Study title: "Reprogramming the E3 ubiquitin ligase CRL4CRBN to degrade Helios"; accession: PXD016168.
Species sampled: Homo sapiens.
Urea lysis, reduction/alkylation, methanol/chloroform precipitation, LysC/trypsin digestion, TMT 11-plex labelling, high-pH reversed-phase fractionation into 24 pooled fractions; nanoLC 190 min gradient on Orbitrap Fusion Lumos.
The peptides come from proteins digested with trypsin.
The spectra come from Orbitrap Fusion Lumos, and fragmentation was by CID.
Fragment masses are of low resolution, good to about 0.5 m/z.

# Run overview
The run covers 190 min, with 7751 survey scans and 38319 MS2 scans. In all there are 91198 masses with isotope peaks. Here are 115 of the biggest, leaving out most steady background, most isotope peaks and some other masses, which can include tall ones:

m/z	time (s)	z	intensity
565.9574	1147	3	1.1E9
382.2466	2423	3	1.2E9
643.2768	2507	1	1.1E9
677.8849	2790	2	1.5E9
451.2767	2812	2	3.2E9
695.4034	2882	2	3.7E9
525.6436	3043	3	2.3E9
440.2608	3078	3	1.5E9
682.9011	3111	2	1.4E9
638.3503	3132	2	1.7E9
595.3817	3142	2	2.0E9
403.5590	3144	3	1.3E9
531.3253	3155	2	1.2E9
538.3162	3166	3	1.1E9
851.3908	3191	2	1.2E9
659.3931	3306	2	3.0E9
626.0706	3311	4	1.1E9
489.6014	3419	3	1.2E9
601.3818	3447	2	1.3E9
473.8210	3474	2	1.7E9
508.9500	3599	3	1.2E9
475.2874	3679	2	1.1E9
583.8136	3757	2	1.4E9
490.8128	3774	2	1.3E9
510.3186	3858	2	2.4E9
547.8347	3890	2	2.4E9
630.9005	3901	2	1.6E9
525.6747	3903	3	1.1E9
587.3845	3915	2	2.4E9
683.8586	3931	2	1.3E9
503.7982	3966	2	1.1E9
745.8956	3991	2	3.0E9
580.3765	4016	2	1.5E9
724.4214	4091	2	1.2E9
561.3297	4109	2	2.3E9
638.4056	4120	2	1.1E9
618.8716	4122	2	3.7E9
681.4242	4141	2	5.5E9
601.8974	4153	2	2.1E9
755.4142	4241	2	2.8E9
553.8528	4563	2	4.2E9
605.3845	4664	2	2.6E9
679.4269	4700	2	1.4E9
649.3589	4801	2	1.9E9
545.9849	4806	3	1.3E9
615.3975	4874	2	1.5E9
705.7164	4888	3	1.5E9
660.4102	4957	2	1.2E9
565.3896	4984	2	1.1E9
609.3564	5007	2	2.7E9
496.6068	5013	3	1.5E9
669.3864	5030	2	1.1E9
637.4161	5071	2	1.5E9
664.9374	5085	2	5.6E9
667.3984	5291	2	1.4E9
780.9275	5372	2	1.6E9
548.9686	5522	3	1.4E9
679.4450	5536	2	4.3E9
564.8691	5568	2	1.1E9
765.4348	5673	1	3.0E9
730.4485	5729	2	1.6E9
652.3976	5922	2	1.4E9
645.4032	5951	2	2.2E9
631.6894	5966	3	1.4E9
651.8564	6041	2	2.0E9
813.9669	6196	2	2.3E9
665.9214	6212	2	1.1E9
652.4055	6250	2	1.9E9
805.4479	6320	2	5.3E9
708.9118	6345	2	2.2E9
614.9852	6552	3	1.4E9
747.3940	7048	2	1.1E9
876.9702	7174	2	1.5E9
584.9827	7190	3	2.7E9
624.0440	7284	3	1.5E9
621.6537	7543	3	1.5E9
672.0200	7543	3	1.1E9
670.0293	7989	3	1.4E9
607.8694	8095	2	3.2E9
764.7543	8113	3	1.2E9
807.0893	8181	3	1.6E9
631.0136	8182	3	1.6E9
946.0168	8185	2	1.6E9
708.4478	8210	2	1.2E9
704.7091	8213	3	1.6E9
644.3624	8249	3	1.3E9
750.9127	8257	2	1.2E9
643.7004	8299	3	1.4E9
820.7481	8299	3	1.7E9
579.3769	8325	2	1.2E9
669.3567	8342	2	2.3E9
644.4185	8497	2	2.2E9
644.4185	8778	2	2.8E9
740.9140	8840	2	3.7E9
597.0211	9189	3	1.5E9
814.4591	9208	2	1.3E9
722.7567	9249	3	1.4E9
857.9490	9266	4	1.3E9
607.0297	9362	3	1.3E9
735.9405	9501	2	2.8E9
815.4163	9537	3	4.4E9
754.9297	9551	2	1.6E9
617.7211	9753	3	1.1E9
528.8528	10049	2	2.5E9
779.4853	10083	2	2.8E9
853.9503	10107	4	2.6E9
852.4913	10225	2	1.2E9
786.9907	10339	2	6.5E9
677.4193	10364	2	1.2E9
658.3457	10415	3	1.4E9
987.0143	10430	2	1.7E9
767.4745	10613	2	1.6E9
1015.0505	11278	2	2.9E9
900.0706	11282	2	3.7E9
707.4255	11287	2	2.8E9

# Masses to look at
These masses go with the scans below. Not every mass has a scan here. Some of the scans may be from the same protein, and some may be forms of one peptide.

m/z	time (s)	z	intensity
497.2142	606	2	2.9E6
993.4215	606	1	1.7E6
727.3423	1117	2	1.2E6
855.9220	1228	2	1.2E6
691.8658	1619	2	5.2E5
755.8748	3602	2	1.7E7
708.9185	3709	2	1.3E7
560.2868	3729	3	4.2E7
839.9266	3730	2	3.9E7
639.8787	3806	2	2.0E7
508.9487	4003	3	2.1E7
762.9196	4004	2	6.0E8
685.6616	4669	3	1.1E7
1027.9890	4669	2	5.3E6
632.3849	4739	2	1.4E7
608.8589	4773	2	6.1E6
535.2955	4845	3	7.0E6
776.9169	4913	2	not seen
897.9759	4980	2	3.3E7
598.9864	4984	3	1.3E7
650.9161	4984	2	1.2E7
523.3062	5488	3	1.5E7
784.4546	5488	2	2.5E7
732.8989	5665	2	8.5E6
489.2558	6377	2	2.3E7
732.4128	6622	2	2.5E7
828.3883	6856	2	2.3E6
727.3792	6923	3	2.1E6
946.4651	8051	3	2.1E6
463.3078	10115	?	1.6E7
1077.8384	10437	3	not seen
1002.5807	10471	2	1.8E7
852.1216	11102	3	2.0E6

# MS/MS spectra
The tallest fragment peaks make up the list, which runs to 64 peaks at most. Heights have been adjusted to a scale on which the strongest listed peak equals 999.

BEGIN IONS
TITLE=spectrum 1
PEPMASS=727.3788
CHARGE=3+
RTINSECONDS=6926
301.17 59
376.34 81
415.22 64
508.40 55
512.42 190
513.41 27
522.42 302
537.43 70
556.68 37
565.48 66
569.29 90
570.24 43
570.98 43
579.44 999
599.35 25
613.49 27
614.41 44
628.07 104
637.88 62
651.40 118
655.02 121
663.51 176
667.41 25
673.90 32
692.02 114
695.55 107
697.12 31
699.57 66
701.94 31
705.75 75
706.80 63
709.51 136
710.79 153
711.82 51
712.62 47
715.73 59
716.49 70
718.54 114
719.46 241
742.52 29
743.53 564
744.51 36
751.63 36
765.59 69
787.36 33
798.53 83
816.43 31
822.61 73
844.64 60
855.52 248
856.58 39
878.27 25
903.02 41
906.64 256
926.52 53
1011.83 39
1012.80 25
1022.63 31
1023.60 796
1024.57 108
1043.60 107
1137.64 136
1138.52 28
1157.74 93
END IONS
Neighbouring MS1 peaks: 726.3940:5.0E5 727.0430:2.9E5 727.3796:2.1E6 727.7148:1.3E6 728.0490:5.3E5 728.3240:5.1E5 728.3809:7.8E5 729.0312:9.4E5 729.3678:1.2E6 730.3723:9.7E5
Putative peptide: [+229.1629]-LTALDYHNPAGFN[+0.9840]C[+57.0215]K[+229.1629]
Match confidence: 99%
Source protein: RNA transcription, translation and transport factor protein (RTRAF, Q9Y224)
Identified fragments:
376.34,y(1) +K[+229.1629]
651.40,y(3) +N[+0.9840]C[+57.0215]
798.53,y(4) +F
855.52,y(5) +G
926.52,y(6) +A
1023.60,y(7) +P
512.42,y(7)++
1137.64,y(8) +N
569.29,y(8)++
637.88,y(9)++ +H
719.46,y(10)++ +Y
743.53,b(5)
906.64,b(6) +Y
1043.60,b(7) +H
522.42,b(7)++
1157.74,b(8) +N
579.44,b(8)++
628.07,b(9)++ +P
663.51,b(10)++ +A
692.02,b(11)++ +G
765.59,b(12)++ +F
903.02,b(14)++ +N[+0.9840]C[+57.0215]
744.51,b(5) isotope
856.58,y(5) isotope
1024.57,y(7) isotope
1138.52,y(8) isotope

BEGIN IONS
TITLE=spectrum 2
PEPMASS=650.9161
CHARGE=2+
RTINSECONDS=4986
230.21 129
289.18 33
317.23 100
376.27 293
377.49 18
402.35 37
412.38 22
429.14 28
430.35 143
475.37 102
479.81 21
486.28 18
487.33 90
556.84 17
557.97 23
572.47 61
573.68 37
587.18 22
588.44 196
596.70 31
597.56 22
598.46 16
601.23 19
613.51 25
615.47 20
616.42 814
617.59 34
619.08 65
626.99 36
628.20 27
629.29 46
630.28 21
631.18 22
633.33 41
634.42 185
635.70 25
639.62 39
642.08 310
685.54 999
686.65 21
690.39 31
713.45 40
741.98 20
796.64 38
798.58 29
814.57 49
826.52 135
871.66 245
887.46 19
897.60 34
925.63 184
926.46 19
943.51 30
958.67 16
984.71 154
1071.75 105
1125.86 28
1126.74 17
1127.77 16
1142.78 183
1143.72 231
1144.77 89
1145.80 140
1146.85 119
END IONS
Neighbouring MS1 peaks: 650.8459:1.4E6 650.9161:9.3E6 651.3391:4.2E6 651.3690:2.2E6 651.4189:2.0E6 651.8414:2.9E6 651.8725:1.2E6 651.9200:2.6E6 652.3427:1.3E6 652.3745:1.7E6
Putative peptide: [+229.1629]-SLGEPLVK[+229.1629]
Match confidence: 99%
Source protein: DNA-binding protein RFX2 (RFX2, P48378)
Identified fragments:
376.27,y(1) +K[+229.1629]
475.37,y(2) +V
588.44,y(3) +L
685.54,y(4) +P
814.57,y(5) +E
871.66,y(6) +G
984.71,y(7) +L
317.23,b(1) +[+229.1629]-S
430.35,b(2) +L
487.33,b(3) +G
616.42,b(4) +E
713.45,b(5) +P
826.52,b(6) +L
925.63,b(7) +V
796.64,y(5)-H2O
412.38,b(2)-H2O
289.18,a(1)
402.35,a(2)
798.58,a(6)
897.60,a(7)
642.08,p-H2O++
617.59,b(4) isotope
686.65,y(4) isotope
926.46,b(7) isotope

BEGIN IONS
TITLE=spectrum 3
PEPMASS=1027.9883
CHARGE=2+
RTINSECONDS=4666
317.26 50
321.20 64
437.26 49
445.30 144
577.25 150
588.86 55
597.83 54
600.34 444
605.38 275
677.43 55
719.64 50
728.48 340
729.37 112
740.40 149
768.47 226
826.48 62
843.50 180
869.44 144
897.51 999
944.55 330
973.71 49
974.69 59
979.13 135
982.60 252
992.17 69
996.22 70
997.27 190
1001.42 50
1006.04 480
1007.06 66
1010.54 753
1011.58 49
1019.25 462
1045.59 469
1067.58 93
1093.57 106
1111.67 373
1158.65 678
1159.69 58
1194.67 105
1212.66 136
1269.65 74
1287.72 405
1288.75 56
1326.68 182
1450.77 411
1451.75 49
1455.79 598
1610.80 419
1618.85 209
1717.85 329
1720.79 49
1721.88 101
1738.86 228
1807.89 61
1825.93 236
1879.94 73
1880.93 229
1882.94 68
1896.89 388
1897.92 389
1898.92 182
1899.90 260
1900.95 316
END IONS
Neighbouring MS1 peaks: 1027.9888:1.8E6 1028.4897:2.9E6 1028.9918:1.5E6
Putative peptide: [+229.1629]-SQC[+57.0215]YELTTNEYVYR
Match confidence: 99%
Source protein: Glucosidase 2 subunit beta (PRKCSH, P14314)
Identified fragments:
437.26,y(3) +VYR
600.34,y(4) +Y
843.50,y(6) +NE
944.55,y(7) +T
1045.59,y(8) +T
1158.65,y(9) +L
1287.72,y(10) +E
1450.77,y(11) +Y
1610.80,y(12) +C[+57.0215]
1738.86,y(13) +Q
317.26,b(1) +[+229.1629]-S
445.30,b(2) +Q
605.38,b(3) +C[+57.0215]
768.47,b(4) +Y
897.51,b(5) +E
1010.54,b(6) +L
1111.67,b(7) +T
1212.66,b(8) +T
1326.68,b(9) +N
1455.79,b(10) +E
1618.85,b(11) +Y
1717.85,b(12) +V
1880.93,b(13) +Y
321.20,y(2)-NH3
826.48,y(6)-NH3
1269.65,y(10)-H2O
1720.79,y(13)-H2O
1721.88,y(13)-NH3
1093.57,b(7)-H2O
1194.67,b(8)-H2O
577.25,a(3)
740.40,a(4)
869.44,a(5)
982.60,a(6)
1019.25,p-H2O++
1011.58,b(6) isotope
1159.69,y(9) isotope
1288.75,y(10) isotope
1451.75,y(11) isotope

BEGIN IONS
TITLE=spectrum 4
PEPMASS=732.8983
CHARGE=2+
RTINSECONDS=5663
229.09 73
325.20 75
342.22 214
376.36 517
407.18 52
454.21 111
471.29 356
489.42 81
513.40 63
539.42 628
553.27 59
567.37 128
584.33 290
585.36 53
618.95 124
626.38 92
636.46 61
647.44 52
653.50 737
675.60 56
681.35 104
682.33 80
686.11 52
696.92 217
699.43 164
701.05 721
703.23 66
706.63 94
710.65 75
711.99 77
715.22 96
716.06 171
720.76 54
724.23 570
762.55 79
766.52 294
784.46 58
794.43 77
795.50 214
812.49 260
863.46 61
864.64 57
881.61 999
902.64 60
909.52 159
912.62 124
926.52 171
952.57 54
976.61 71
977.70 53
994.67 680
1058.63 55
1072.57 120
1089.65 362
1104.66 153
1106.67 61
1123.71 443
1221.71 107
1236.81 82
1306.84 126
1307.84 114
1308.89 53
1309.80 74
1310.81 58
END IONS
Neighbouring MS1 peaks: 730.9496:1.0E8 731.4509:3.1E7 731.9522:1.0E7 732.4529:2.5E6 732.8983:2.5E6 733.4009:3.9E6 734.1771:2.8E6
Putative peptide: NNLEIDLNYK[+229.1629]
Match confidence: 99%
Source protein: Rho-associated protein kinase 1 (ROCK1, Q13464)
Identified fragments:
376.36,y(1) +K[+229.1629]
539.42,y(2) +Y
653.50,y(3) +N
766.52,y(4) +L
881.61,y(5) +D
994.67,y(6) +I
1123.71,y(7) +E
1236.81,y(8) +L
618.95,y(8)++
229.09,b(2) +NN
342.22,b(3) +L
471.29,b(4) +E
584.33,b(5) +I
699.43,b(6) +D
812.49,b(7) +L
926.52,b(8) +N
1089.65,b(9) +Y
636.46,y(3)-NH3
976.61,y(6)-H2O
1106.67,y(7)-NH3
325.20,b(3)-NH3
454.21,b(4)-NH3
567.37,b(5)-NH3
681.35,b(6)-H2O
794.43,b(7)-H2O
795.50,b(7)-NH3
909.52,b(8)-NH3
1072.57,b(9)-NH3
784.46,a(7)
724.23,p-H2O++
585.36,b(5) isotope

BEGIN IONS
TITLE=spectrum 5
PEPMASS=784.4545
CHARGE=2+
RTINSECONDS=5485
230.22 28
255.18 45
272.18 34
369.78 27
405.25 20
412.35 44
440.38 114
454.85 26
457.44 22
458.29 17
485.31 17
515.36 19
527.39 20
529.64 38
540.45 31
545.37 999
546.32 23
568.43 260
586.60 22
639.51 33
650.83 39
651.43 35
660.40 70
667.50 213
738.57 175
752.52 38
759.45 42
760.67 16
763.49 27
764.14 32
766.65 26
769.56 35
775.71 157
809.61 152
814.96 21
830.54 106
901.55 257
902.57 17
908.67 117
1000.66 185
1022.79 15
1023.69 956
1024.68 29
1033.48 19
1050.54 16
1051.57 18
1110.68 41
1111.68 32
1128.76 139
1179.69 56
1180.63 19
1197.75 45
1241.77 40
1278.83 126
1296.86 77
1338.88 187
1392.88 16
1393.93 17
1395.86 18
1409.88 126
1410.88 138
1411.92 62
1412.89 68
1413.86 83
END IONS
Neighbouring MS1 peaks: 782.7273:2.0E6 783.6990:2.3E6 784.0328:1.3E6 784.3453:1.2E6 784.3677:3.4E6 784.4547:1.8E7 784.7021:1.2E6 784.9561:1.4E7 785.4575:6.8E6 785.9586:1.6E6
Putative peptide: [+229.1629]-PLQVAAVDSSVPR
Match confidence: 99%
Source protein: Myeloid differentiation primary response protein MyD88 (MYD88, Q99836)
Identified fragments:
272.18,y(2) +PR
545.37,y(5) +SSV
660.40,y(6) +D
759.45,y(7) +V
830.54,y(8) +A
901.55,y(9) +A
1000.66,y(10) +V
1128.76,y(11) +Q
1241.77,y(12) +L
440.38,b(2) +[+229.1629]-PL
568.43,b(3) +Q
667.50,b(4) +V
738.57,b(5) +A
809.61,b(6) +A
908.67,b(7) +V
1023.69,b(8) +D
1197.75,b(10) +SS
1296.86,b(11) +V
1393.93,b(12) +P
255.18,y(2)-NH3
527.39,y(5)-H2O
1179.69,b(10)-H2O
1278.83,b(11)-H2O
412.35,a(2)
540.45,a(3)
639.51,a(4)
775.71,p-H2O++
546.32,y(5) isotope
902.57,y(9) isotope
1024.68,b(8) isotope

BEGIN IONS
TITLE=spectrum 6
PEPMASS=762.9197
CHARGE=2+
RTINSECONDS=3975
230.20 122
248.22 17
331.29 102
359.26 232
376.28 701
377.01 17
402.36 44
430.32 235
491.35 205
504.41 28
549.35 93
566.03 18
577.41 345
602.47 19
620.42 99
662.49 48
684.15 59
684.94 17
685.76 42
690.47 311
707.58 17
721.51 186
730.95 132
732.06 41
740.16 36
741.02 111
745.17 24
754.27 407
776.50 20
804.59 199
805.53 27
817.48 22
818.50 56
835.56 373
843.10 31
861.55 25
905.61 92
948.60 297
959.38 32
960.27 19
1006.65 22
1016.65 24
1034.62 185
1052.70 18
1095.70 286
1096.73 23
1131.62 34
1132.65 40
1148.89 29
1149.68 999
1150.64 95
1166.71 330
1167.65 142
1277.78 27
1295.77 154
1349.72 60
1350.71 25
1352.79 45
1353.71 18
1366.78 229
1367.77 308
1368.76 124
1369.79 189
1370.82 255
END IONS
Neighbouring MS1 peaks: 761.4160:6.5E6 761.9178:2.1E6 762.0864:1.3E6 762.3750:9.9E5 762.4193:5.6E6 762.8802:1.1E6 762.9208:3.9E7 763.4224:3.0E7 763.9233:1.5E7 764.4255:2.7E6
Putative peptide: [+229.1629]-EAFLNTEDK[+229.1629]
Match confidence: 99%
Source protein: Spectrin alpha chain, non-erythrocytic 1 (SPTAN1, Q13813)
Identified fragments:
376.28,y(1) +K[+229.1629]
491.35,y(2) +D
620.42,y(3) +E
721.51,y(4) +T
835.56,y(5) +N
948.60,y(6) +L
1095.70,y(7) +F
1166.71,y(8) +A
359.26,b(1) +[+229.1629]-E
430.32,b(2) +A
577.41,b(3) +F
690.47,b(4) +L
804.59,b(5) +N
905.61,b(6) +T
1034.62,b(7) +E
1149.68,b(8) +D
817.48,y(5)-H2O
818.50,y(5)-NH3
1016.65,b(7)-H2O
1131.62,b(8)-H2O
1132.65,b(8)-NH3
331.29,a(1)
402.36,a(2)
549.35,a(3)
662.49,a(4)
1006.65,a(7)
754.27,p-H2O++
805.53,b(5) isotope
1096.73,y(7) isotope
1150.64,b(8) isotope
1167.65,y(8) isotope

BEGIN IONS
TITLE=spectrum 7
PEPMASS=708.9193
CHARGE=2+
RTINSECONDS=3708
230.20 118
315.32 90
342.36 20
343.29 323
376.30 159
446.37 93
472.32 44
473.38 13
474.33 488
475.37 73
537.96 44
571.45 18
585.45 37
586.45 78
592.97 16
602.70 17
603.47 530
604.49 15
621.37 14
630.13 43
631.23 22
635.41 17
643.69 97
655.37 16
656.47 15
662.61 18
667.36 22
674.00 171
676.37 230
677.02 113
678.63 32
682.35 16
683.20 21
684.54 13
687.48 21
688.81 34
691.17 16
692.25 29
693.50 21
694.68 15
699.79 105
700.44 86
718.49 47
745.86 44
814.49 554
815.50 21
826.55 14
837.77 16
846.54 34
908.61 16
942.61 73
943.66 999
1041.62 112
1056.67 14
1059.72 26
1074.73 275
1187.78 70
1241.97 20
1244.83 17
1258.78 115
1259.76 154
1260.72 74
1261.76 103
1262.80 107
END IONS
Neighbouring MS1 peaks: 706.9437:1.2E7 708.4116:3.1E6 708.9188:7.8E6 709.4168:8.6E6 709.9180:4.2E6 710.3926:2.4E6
Putative peptide: [+229.1629]-LMPQDQVK[+229.1629]
Match confidence: 99%
Source protein: Microtubule organization protein AKNA (AKNA, Q7Z591)
Identified fragments:
376.30,y(1) +K[+229.1629]
475.37,y(2) +V
603.47,y(3) +Q
718.49,y(4) +D
846.54,y(5) +Q
943.66,y(6) +P
472.32,y(6)++
1074.73,y(7) +M
537.96,y(7)++
343.29,b(1) +[+229.1629]-L
474.33,b(2) +M
571.45,b(3) +P
814.49,b(5) +QD
942.61,b(6) +Q
1041.62,b(7) +V
585.45,y(3)-H2O
586.45,y(3)-NH3
1056.67,y(7)-H2O
315.32,a(1)
446.37,a(2)
699.79,p-H2O++
604.49,y(3) isotope
815.50,b(5) isotope

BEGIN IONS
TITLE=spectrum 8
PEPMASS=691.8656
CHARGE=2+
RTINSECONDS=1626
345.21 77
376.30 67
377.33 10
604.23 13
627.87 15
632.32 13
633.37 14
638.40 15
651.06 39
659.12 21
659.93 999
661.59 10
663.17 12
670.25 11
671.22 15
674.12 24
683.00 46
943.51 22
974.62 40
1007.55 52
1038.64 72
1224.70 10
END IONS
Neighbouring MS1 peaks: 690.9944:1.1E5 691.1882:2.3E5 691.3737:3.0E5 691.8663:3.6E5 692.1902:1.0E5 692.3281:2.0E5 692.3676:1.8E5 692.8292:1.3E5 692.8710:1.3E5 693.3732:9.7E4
Putative peptide: [+229.1629]-N[+0.9840]ASEM[+15.9949]IDK[+229.1629]
Match confidence: 85%
Runners-up: [+229.1629]-DAC[+57.0215]RM[+15.9949]QK[+229.1629] - 10%
Another sequence also explains some of the peaks.
Source protein: ATP synthase F(1) complex subunit gamma, mitochondrial (ATP5F1C, P36542)
Identified fragments (top candidate):
376.30,y(1) +K[+229.1629]
1038.64,y(7)
345.21,b(1) +[+229.1629]-N[+0.9840]
632.32,b(4) +ASE
1007.55,b(7) +M[+15.9949]ID
683.00,p-H2O++
377.33,y(1) isotope

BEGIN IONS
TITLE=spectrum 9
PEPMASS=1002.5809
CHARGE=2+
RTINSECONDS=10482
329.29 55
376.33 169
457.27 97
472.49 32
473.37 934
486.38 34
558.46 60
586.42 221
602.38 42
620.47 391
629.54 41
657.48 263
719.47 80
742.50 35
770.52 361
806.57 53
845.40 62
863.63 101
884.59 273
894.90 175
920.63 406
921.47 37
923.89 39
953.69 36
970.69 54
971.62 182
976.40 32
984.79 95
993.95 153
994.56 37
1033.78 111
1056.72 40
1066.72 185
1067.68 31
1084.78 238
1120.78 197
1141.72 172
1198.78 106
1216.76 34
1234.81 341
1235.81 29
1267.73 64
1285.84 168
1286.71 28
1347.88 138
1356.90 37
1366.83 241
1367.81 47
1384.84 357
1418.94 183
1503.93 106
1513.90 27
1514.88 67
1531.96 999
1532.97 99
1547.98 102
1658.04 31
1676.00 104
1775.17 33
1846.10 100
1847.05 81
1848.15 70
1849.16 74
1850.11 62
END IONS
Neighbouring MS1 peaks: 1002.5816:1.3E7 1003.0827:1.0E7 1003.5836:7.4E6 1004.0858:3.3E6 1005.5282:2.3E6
Putative peptide: [+229.1629]-VQEAINSLGGSVFPK[+229.1629]
Match confidence: 99%
Source protein: Translation initiation factor eIF2 assembly protein (CDC123, O75794)
Identified fragments:
376.33,y(1) +K[+229.1629]
473.37,y(2) +P
620.47,y(3) +F
719.47,y(4) +V
806.57,y(5) +S
863.63,y(6) +G
920.63,y(7) +G
1033.78,y(8) +L
1120.78,y(9) +S
1234.81,y(10) +N
1347.88,y(11) +I
1418.94,y(12) +A
1547.98,y(13) +E
1676.00,y(14) +Q
329.29,b(1) +[+229.1629]-V
457.27,b(2) +Q
586.42,b(3) +E
657.48,b(4) +A
770.52,b(5) +I
884.59,b(6) +N
971.62,b(7) +S
1084.78,b(8) +L
1141.72,b(9) +G
1198.78,b(10) +G
1285.84,b(11) +S
1384.84,b(12) +V
1531.96,b(13) +F
602.38,y(3)-H2O
1216.76,y(10)-H2O
1658.04,y(14)-H2O
953.69,b(7)-H2O
1066.72,b(8)-H2O
1267.73,b(11)-H2O
1366.83,b(12)-H2O
1513.90,b(13)-H2O
1514.88,b(13)-NH3
558.46,a(3)
629.54,a(4)
742.50,a(5)
1056.72,a(8)
1356.90,a(12)
1503.93,a(13)
993.95,p-H2O++
921.47,y(7) isotope
1235.81,y(10) isotope
1286.71,b(11) isotope
1532.97,b(13) isotope

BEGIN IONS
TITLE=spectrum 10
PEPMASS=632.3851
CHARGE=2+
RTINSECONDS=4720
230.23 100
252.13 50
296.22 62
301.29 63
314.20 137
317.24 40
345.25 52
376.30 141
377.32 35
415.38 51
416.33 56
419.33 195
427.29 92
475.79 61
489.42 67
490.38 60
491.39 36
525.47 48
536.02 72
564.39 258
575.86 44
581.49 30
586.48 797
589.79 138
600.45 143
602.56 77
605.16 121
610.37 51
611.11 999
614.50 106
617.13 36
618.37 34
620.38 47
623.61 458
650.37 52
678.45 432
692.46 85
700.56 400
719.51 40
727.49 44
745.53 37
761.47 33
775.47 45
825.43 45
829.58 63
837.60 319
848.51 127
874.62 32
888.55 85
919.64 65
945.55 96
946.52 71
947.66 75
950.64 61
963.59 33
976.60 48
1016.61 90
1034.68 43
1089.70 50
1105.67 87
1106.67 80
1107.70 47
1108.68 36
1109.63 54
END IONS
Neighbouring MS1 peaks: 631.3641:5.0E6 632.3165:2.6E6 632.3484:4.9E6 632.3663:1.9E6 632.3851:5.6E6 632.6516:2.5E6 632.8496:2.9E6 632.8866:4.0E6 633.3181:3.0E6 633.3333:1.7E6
Putative peptide: [+42.0106]-ATVIHNPLK[+229.1629]
Match confidence: 99%
Source protein: Zinc finger protein DPF3 (DPF3, Q92784)
Identified fragments:
376.30,y(1) +K[+229.1629]
489.42,y(2) +L
586.48,y(3) +P
700.56,y(4) +N
837.60,y(5) +H
419.33,y(5)++
950.64,y(6) +I
525.47,y(7)++ +V
314.20,b(3) +[+42.0106]-ATV
427.29,b(4) +I
564.39,b(5) +H
678.45,b(6) +N
775.47,b(7) +P
888.55,b(8) +L
296.22,b(3)-H2O
623.61,p-H2O++
377.32,y(1) isotope

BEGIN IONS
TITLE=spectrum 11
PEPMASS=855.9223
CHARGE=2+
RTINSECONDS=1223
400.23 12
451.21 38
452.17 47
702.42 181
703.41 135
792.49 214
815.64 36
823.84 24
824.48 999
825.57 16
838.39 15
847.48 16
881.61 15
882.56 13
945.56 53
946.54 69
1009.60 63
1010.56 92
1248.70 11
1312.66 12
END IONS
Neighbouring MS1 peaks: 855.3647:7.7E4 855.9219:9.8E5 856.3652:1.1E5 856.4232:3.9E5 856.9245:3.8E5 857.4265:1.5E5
Putative peptide: [+229.1629]-AVTVM[+15.9949]M[+15.9949]DPNSTQR
Match confidence: 60%
Source protein: Exportin-5 (XPO5, Q9HAV4), if the peptide is right
Identified fragments:
702.42,y(6)
400.23,b(2) +[+229.1629]-AV
1009.60,b(7)
946.54,y(8)-H2O

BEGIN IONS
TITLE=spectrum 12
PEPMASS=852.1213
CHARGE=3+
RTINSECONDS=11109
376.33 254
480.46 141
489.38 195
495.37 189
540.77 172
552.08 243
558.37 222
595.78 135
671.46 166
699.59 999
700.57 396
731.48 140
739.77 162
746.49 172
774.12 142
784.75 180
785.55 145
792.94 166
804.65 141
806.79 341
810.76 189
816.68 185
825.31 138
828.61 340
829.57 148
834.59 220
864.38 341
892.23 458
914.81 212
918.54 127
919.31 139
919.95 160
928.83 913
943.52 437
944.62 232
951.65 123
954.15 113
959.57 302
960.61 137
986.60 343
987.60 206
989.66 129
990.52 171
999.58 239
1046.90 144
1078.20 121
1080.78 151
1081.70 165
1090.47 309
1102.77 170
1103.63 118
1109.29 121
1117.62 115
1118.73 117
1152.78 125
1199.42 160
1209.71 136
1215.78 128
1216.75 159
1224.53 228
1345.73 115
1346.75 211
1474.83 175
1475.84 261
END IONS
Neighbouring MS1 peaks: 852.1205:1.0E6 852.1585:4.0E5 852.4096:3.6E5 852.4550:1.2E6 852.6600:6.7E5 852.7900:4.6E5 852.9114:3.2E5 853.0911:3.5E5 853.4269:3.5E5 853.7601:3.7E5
Putative peptide: [+229.1629]-NVDLLSDMVQ[+0.9840]EHDEPILK[+229.1629]
Match confidence: 95%
Source protein: Nucleosome assembly protein 1-like 1 (NAP1L1, P55209)
Identified fragments:
376.33,y(1) +K[+229.1629]
489.38,y(2) +L
699.59,y(4) +PI
828.61,y(5) +E
943.52,y(6) +D
1080.78,y(7) +H
1209.71,y(8) +E
558.37,b(3) +[+229.1629]-NVD
671.46,b(4) +L
986.60,b(7) +LSD
1117.62,b(8) +M
1216.75,b(9) +V
1345.73,b(10) +Q[+0.9840]
1474.83,b(11) +E
806.79,b(12)++ +H
864.38,b(13)++ +D
928.83,b(14)++ +E
1090.47,b(17)++ +PIL
700.57,y(4) isotope
829.57,y(5) isotope
944.62,y(6) isotope
987.60,b(7) isotope

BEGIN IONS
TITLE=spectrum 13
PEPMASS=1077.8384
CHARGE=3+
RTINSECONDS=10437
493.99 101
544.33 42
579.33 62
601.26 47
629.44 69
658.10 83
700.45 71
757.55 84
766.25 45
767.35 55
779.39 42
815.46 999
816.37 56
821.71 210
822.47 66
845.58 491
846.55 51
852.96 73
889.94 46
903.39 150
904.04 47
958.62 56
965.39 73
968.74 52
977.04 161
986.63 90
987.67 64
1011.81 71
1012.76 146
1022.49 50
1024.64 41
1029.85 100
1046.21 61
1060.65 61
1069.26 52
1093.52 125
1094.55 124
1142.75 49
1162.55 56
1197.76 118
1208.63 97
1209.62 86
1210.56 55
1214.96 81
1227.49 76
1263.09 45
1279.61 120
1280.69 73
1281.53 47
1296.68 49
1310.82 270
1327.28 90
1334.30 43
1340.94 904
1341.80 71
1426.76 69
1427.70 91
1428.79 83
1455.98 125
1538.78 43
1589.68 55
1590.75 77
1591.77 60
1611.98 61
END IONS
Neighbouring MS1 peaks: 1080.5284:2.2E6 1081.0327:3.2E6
Putative peptide: [+229.1629]-RQDLEDSLQAQQ[+0.9840]YFADANEAESWMR
Match confidence: 35%
Runners-up: [+229.1629]-RQDLEDSLQ[+0.9840]AQQYFADANEAESWMR - 20%; [+229.1629]-RQDLEDSLQAQ[+0.9840]QYFADANEAESWMR - 20%; [+229.1629]-RQDLEDSLQAQQYFADANEAESWMR as its M+1 isotope - 10%
Source protein: Spectrin alpha chain, non-erythrocytic 1 (SPTAN1, Q13813)
Identified fragments (top candidate):
579.33,y(4)
779.39,y(6) +AE
1022.49,y(8) +NE
1093.52,y(9) +A
1208.63,y(10) +D
1279.61,y(11) +A
1426.76,y(12) +F
1589.68,y(13) +Y
629.44,b(3) +[+229.1629]-RQD
986.63,b(6) +LED
493.99,b(6)++
658.10,b(9)++ +SLQ
757.55,b(11)++ +AQ
903.39,b(13)++ +Q[+0.9840]Y
977.04,b(14)++ +F
1012.76,b(15)++ +A
1162.55,b(18)++ +DAN
1327.28,b(21)++ +EAE
1296.68,b(9)-H2O
958.62,a(6)
987.67,b(6) isotope
1209.62,y(10) isotope
1280.69,y(11) isotope

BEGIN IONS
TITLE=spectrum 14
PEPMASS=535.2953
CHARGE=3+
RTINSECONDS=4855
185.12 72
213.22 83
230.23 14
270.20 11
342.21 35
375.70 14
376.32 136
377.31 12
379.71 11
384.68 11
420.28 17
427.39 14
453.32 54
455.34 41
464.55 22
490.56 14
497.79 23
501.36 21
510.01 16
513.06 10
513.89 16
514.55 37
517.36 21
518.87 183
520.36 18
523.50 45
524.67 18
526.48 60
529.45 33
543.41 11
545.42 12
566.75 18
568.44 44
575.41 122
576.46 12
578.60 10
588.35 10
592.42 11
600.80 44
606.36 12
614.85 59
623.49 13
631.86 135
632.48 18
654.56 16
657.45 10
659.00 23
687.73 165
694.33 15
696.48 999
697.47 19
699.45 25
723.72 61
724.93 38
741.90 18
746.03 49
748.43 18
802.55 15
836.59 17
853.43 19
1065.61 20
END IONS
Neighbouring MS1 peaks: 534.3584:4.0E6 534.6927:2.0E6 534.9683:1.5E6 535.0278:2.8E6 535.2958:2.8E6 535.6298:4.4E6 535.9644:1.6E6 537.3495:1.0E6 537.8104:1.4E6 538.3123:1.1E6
Putative peptide: LVELLMHNDYK[+229.1629]
Match confidence: 99%
Source protein: Importin subunit alpha-5 (KPNA1, P52294) (or a close relative)
Identified fragments:
376.32,y(1) +K[+229.1629]
453.32,y(5)++
518.87,y(6)++ +M
575.41,y(7)++ +L
631.86,y(8)++ +L
696.48,y(9)++ +E
746.03,y(10)++ +V
497.79,y(10)+++
213.22,b(2) +LV
342.21,b(3) +E
455.34,b(4) +L
568.44,b(5) +L
699.45,b(6) +M
1065.61,b(9) +HND
614.85,b(10)++ +Y
185.12,a(2)
687.73,y(9)-H2O++ or y(9)-NH3++
529.45,p-H2O+++
377.31,y(1) isotope

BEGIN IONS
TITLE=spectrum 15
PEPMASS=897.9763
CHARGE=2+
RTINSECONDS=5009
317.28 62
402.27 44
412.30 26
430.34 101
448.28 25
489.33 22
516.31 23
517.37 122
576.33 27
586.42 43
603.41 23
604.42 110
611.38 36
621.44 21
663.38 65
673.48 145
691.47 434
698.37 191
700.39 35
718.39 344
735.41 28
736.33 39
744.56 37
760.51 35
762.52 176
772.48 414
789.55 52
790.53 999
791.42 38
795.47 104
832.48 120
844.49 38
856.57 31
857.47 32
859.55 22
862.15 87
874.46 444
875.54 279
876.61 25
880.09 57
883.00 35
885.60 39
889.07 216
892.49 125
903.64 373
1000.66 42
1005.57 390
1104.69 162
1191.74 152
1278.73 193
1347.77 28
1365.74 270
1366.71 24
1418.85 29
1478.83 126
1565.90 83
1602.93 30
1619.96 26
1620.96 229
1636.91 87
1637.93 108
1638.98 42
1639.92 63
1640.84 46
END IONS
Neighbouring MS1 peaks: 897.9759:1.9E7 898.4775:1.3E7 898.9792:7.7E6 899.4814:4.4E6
Putative peptide: [+229.1629]-SLSSSVLPPSYASDR
Match confidence: 99%
Source protein: RNA demethylase ALKBH5 (ALKBH5, Q6P6C2)
Identified fragments:
448.28,y(4)
611.38,y(5) +Y
698.37,y(6) +S
795.47,y(7) +P
892.49,y(8) +P
1005.57,y(9) +L
1104.69,y(10) +V
1191.74,y(11) +S
1278.73,y(12) +S
1365.74,y(13) +S
1478.83,y(14) +L
317.28,b(1) +[+229.1629]-S
430.34,b(2) +L
517.37,b(3) +S
604.42,b(4) +S
691.47,b(5) +S
790.53,b(6) +V
903.64,b(7) +L
1000.66,b(8) +P
1418.85,b(12)
1620.96,b(14) +SD
874.46,y(8)-H2O
412.30,b(2)-H2O
586.42,b(4)-H2O
673.48,b(5)-H2O
772.48,b(6)-H2O
885.60,b(7)-H2O
1602.93,b(14)-H2O
402.27,a(2)
489.33,a(3)
663.38,a(5)
762.52,a(6)
889.07,p-H2O++
791.42,b(6) isotope
875.54,y(8)-H2O isotope
1366.71,y(13) isotope

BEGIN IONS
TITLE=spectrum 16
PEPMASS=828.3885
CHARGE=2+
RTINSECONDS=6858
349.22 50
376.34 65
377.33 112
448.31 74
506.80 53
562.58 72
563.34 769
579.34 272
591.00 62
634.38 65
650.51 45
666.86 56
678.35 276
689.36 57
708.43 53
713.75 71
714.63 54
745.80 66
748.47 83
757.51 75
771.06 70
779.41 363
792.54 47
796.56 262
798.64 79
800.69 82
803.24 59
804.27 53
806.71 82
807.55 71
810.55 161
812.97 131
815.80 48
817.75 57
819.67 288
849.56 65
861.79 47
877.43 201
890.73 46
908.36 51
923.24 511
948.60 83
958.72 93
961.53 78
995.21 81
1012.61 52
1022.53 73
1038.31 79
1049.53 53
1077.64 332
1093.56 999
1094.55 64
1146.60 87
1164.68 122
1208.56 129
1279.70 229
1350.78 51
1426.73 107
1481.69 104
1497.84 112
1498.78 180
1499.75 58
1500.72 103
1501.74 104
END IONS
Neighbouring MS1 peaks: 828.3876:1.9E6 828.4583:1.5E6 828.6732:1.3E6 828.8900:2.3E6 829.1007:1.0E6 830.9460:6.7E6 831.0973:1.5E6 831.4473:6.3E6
Putative peptide: [+229.1629]-FADANEAESWMR
Match confidence: 99%
Source protein: Spectrin alpha chain, non-erythrocytic 1 (SPTAN1, Q13813)
Identified fragments:
579.34,y(4)
708.43,y(5) +E
779.41,y(6) +A
908.36,y(7) +E
1022.53,y(8) +N
1093.56,y(9) +A
1208.56,y(10) +D
1279.70,y(11) +A
377.33,b(1) +[+229.1629]-F
448.31,b(2) +A
563.34,b(3) +D
634.38,b(4) +A
748.47,b(5) +N
877.43,b(6) +E
948.60,b(7) +A
1077.64,b(8) +E
1164.68,b(9) +S
1350.78,b(10) +W
1481.69,b(11) +M
1146.60,b(9)-H2O
349.22,a(1)
849.56,a(6)
1049.53,a(8)
819.67,p-H2O++
1094.55,y(9) isotope

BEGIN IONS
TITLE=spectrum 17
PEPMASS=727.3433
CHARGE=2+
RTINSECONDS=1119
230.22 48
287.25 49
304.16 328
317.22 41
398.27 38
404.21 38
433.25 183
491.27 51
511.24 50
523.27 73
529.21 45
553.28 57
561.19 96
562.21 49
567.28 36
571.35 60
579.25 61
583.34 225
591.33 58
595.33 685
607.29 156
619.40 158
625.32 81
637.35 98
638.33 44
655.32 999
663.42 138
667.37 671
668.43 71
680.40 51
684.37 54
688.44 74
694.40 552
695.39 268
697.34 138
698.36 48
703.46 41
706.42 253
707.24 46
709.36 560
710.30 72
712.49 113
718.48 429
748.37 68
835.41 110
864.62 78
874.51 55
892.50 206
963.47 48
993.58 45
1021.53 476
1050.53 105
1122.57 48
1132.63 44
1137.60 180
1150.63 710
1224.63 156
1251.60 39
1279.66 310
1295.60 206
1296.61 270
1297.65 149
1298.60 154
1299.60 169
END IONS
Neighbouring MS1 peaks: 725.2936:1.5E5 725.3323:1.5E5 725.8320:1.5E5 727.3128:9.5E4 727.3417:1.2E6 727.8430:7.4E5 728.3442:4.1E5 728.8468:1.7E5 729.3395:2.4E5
Putative peptide: [+229.1629]-SSSQSWEEER
Match confidence: 99%
Source protein: Microtubule organization protein AKNA (AKNA, Q7Z591)
Identified fragments:
304.16,y(2) +ER
433.25,y(3) +E
748.37,y(5) +WE
835.41,y(6) +S
963.47,y(7) +Q
1050.53,y(8) +S
1137.60,y(9) +S
317.22,b(1) +[+229.1629]-S
404.21,b(2) +S
491.27,b(3) +S
619.40,b(4) +Q
706.42,b(5) +S
892.50,b(6) +W
1021.53,b(7) +E
1150.63,b(8) +E
1279.66,b(9) +E
287.25,y(2)-NH3
688.44,b(5)-H2O
874.51,b(6)-H2O
1132.63,b(8)-H2O
591.33,a(4)
993.58,a(7)
1122.57,a(8)
1251.60,a(9)
718.48,p-H2O++
707.24,b(5) isotope

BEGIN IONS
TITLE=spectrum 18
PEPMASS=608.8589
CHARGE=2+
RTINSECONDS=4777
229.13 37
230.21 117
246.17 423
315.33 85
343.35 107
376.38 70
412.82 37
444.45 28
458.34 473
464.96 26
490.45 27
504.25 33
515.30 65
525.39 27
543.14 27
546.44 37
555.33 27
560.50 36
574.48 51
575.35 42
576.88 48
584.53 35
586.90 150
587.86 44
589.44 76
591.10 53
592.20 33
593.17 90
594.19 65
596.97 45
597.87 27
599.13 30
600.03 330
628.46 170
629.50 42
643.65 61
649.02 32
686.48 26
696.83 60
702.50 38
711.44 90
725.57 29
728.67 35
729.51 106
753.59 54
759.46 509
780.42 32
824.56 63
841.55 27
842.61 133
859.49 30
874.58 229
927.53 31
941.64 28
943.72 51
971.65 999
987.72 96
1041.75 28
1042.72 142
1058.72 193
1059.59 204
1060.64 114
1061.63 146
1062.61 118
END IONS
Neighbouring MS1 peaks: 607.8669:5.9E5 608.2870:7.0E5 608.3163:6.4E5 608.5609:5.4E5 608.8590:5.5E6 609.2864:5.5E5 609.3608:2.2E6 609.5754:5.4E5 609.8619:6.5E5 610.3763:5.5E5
Putative peptide: [+229.1629]-IDGITIQ[+0.9840]AR
Match confidence: 99%
Source protein: Spectrin alpha chain, non-erythrocytic 1 (SPTAN1, Q13813)
Identified fragments:
246.17,y(2) +AR
589.44,y(5) +TIQ[+0.9840]
702.50,y(6) +I
759.46,y(7) +G
874.58,y(8) +D
343.35,b(1) +[+229.1629]-I
458.34,b(2) +D
515.30,b(3) +G
628.46,b(4) +I
729.51,b(5) +T
842.61,b(6) +I
971.65,b(7) +Q[+0.9840]
1042.72,b(8) +A
229.13,y(2)-NH3
711.44,b(5)-H2O
824.56,b(6)-H2O
315.33,a(1)
600.03,p-H2O++
629.50,b(4) isotope

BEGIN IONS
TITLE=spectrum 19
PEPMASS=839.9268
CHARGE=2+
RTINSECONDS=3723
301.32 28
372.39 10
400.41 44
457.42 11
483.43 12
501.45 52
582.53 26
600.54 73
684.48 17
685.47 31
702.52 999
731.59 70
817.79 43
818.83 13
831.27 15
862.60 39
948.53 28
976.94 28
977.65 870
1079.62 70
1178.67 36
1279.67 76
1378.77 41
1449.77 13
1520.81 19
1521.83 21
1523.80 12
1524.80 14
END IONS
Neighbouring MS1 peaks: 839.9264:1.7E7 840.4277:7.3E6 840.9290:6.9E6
Putative peptide: [+229.1629]-AVTVMMDPNSTQR
Match confidence: 99%
Source protein: Exportin-5 (XPO5, Q9HAV4)
Identified fragments:
702.52,y(6)
948.53,y(8) +MD
1079.62,y(9) +M
1178.67,y(10) +V
1279.67,y(11) +T
1378.77,y(12) +V
301.32,b(1) +[+229.1629]-A
400.41,b(2) +V
501.45,b(3) +T
600.54,b(4) +V
731.59,b(5) +M
862.60,b(6) +M
977.65,b(7) +D
684.48,y(6)-H2O
685.47,y(6)-NH3
483.43,b(3)-H2O
582.53,b(4)-H2O
372.39,a(2)

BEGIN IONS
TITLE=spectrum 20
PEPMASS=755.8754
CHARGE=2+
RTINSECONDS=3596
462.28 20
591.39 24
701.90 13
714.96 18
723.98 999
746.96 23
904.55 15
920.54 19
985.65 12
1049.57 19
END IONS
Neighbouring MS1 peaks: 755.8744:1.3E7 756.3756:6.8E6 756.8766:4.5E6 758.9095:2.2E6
Putative peptide: [+229.1629]-TM[+15.9949]EALEETWR
Match confidence: 90%
Source protein: Spectrin alpha chain, non-erythrocytic 1 (SPTAN1, Q13813)
Identified fragments:
462.28,y(3) +TWR
591.39,y(4) +E
904.55,y(7) +ALE
920.54,b(6)
1049.57,b(7) +E
746.96,p-H2O++

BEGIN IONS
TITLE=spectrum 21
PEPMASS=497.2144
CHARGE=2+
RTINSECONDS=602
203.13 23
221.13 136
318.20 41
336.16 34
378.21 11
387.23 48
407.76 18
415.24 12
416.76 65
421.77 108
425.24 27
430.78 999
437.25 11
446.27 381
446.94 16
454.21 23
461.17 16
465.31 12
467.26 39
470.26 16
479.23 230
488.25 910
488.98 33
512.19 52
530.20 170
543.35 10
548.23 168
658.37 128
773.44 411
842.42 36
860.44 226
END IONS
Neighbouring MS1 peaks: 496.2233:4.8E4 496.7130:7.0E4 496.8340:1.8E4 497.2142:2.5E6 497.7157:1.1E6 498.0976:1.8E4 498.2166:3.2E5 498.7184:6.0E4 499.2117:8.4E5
Putative peptide: [+229.1629]-SEPDDSD
Match confidence: 99%
Source protein: Nucleosome assembly protein 1-like 1 (NAP1L1, P55209)
Identified fragments:
221.13,y(2) +SD
336.16,y(3) +D
548.23,y(5) +PD
446.27,b(2) +[+229.1629]-SE
543.35,b(3) +P
658.37,b(4) +D
773.44,b(5) +D
860.44,b(6) +S
203.13,y(2)-H2O
318.20,y(3)-H2O
530.20,y(5)-H2O
842.42,b(6)-H2O
488.25,p-H2O++

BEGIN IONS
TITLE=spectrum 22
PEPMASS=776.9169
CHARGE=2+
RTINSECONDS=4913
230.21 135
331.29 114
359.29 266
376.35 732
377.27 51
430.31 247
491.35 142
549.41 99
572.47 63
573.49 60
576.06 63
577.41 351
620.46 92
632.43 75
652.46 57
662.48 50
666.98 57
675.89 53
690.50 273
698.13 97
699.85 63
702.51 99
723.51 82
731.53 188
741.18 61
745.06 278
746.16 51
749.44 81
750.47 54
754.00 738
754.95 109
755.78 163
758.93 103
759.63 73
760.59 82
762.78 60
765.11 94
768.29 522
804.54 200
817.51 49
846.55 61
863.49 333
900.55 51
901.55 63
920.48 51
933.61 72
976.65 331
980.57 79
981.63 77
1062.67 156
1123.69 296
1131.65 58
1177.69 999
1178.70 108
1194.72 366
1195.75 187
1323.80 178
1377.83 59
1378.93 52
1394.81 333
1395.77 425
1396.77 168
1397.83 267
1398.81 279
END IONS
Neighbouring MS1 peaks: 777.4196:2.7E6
Against scan 6, the neutral mass is about 27.99 Da heavier. The peaks in common include that scan's b(1), b(2), b(3), b(4), b(5), y(1), y(2) and y(3). Shifted by that mass: scan 6's b(6) to 933.61, b(7) to 1062.67, b(8) to 1177.69, y(4) to 749.44, y(5) to 863.49.
Putative peptide: [+229.1629]-EAFLNT[+27.9949]EDK[+229.1629]
Match confidence: 90%
Source protein: Spectrin alpha chain, non-erythrocytic 1 (SPTAN1, Q13813)
Identified fragments:
376.35,y(1) +K[+229.1629]
491.35,y(2) +D
620.46,y(3) +E
749.44,y(4) +T[+27.9949]
863.49,y(5) +N
976.65,y(6) +L
1123.69,y(7) +F
1194.72,y(8) +A
359.29,b(1) +[+229.1629]-E
430.31,b(2) +A
577.41,b(3) +F
690.50,b(4) +L
804.54,b(5) +N
933.61,b(6) +T[+27.9949]
1062.67,b(7) +E
1177.69,b(8) +D
731.53,y(4)-H2O
846.55,y(5)-NH3
331.29,a(1)
549.41,a(3)
662.48,a(4)
768.29,p-H2O++
377.27,y(1) isotope
1178.70,b(8) isotope
1195.75,y(8) isotope

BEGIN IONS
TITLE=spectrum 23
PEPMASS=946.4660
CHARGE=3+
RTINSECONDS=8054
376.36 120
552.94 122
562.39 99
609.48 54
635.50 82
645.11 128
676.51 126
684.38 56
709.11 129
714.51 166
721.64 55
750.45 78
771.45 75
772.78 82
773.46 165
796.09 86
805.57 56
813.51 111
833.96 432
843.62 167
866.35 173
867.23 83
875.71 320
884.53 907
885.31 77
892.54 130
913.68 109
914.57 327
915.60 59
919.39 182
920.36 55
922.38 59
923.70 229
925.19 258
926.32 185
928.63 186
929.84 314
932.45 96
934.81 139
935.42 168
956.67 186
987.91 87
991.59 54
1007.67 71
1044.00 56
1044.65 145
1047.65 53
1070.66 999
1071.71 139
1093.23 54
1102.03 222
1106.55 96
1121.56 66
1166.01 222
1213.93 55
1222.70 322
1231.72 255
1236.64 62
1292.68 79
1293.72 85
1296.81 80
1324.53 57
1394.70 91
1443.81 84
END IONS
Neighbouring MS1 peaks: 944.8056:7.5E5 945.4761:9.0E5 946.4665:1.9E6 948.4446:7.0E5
Putative peptide: [+229.1629]-YTEHSTVGLAQQWDQLDQLGM[+31.9898]R
Match confidence: 80%
Source protein: Spectrin alpha chain, non-erythrocytic 1 (SPTAN1, Q13813), if the peptide is right
Identified fragments:
376.36,y(6)++
1293.72,y(10)
1047.65,b(7)
552.94,b(8)++ +G
609.48,b(9)++ +L
645.11,b(10)++ +A
709.11,b(11)++ +Q
772.78,b(12)++ +Q
866.35,b(13)++ +W
923.70,b(14)++ +D
1044.00,b(16)++ +QL
1102.03,b(17)++ +D
1166.01,b(18)++ +Q
914.57,b(14)-H2O++

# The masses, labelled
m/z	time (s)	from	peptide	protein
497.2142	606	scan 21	[+229.1629]-SEPDDSD	NAP1L1
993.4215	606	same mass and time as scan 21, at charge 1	[+229.1629]-SEPDDSD	NAP1L1
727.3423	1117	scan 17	[+229.1629]-SSSQSWEEER	AKNA
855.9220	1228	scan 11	[+229.1629]-AVTVM[+15.9949]M[+15.9949]DPNSTQR (uncertain)	XPO5, if the peptide is right
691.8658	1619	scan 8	[+229.1629]-N[+0.9840]ASEM[+15.9949]IDK[+229.1629]	ATP5F1C
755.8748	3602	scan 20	[+229.1629]-TM[+15.9949]EALEETWR	SPTAN1
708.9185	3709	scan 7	[+229.1629]-LMPQDQVK[+229.1629]	AKNA
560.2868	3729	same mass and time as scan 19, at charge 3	[+229.1629]-AVTVMMDPNSTQR	XPO5
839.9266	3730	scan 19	[+229.1629]-AVTVMMDPNSTQR	XPO5
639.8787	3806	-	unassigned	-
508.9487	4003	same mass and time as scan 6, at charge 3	[+229.1629]-EAFLNTEDK[+229.1629]	SPTAN1
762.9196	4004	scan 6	[+229.1629]-EAFLNTEDK[+229.1629]	SPTAN1
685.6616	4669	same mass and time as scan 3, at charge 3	[+229.1629]-SQC[+57.0215]YELTTNEYVYR	PRKCSH
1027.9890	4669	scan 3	[+229.1629]-SQC[+57.0215]YELTTNEYVYR	PRKCSH
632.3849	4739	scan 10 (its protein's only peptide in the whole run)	[+42.0106]-ATVIHNPLK[+229.1629]	DPF3 (rests on one peptide)
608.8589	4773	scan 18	[+229.1629]-IDGITIQ[+0.9840]AR	SPTAN1
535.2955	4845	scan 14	LVELLMHNDYK[+229.1629]	KPNA1 (or a close relative)
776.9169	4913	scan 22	[+229.1629]-EAFLNT[+27.9949]EDK[+229.1629]	SPTAN1
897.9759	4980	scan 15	[+229.1629]-SLSSSVLPPSYASDR	ALKBH5
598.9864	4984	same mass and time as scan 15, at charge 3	[+229.1629]-SLSSSVLPPSYASDR	ALKBH5
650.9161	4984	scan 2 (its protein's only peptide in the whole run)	[+229.1629]-SLGEPLVK[+229.1629]	RFX2 (rests on one peptide)
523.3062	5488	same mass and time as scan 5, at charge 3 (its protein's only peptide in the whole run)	[+229.1629]-PLQVAAVDSSVPR	MYD88 (rests on one peptide)
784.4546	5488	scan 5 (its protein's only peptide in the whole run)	[+229.1629]-PLQVAAVDSSVPR	MYD88 (rests on one peptide)
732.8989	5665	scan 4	NNLEIDLNYK[+229.1629]	ROCK1
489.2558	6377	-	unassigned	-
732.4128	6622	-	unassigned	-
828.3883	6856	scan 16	[+229.1629]-FADANEAESWMR	SPTAN1
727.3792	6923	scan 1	[+229.1629]-LTALDYHNPAGFN[+0.9840]C[+57.0215]K[+229.1629]	RTRAF
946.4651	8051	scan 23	[+229.1629]-YTEHSTVGLAQQWDQLDQLGM[+31.9898]R (uncertain)	SPTAN1, if the peptide is right
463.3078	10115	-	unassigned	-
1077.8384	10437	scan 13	[+229.1629]-RQDLEDSLQAQQ[+0.9840]YFADANEAESWMR (modification uncertain)	SPTAN1
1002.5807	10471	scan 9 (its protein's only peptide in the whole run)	[+229.1629]-VQEAINSLGGSVFPK[+229.1629]	CDC123 (rests on one peptide)
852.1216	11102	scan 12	[+229.1629]-NVDLLSDMVQ[+0.9840]EHDEPILK[+229.1629]	NAP1L1

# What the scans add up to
- Scans 6, 13, 16, 18, 20 and 22: 5 peptides of Spectrin alpha chain, non-erythrocytic 1 (SPTAN1, Q13813). These scans cover residues 734-742, 883-907, 1465-1473 and 2171-2180 of its 2472 residues. Scan 23 may belong here too.
- Scans 7 and 17: 2 peptides of Microtubule organization protein AKNA (AKNA, Q7Z591). These scans cover residues 36-45 and 589-596 of its 1439 residues.
- Scans 12 and 21: 2 peptides of Nucleosome assembly protein 1-like 1 (NAP1L1, P55209). These scans cover residues 177-194 and 237-243 of its 391 residues.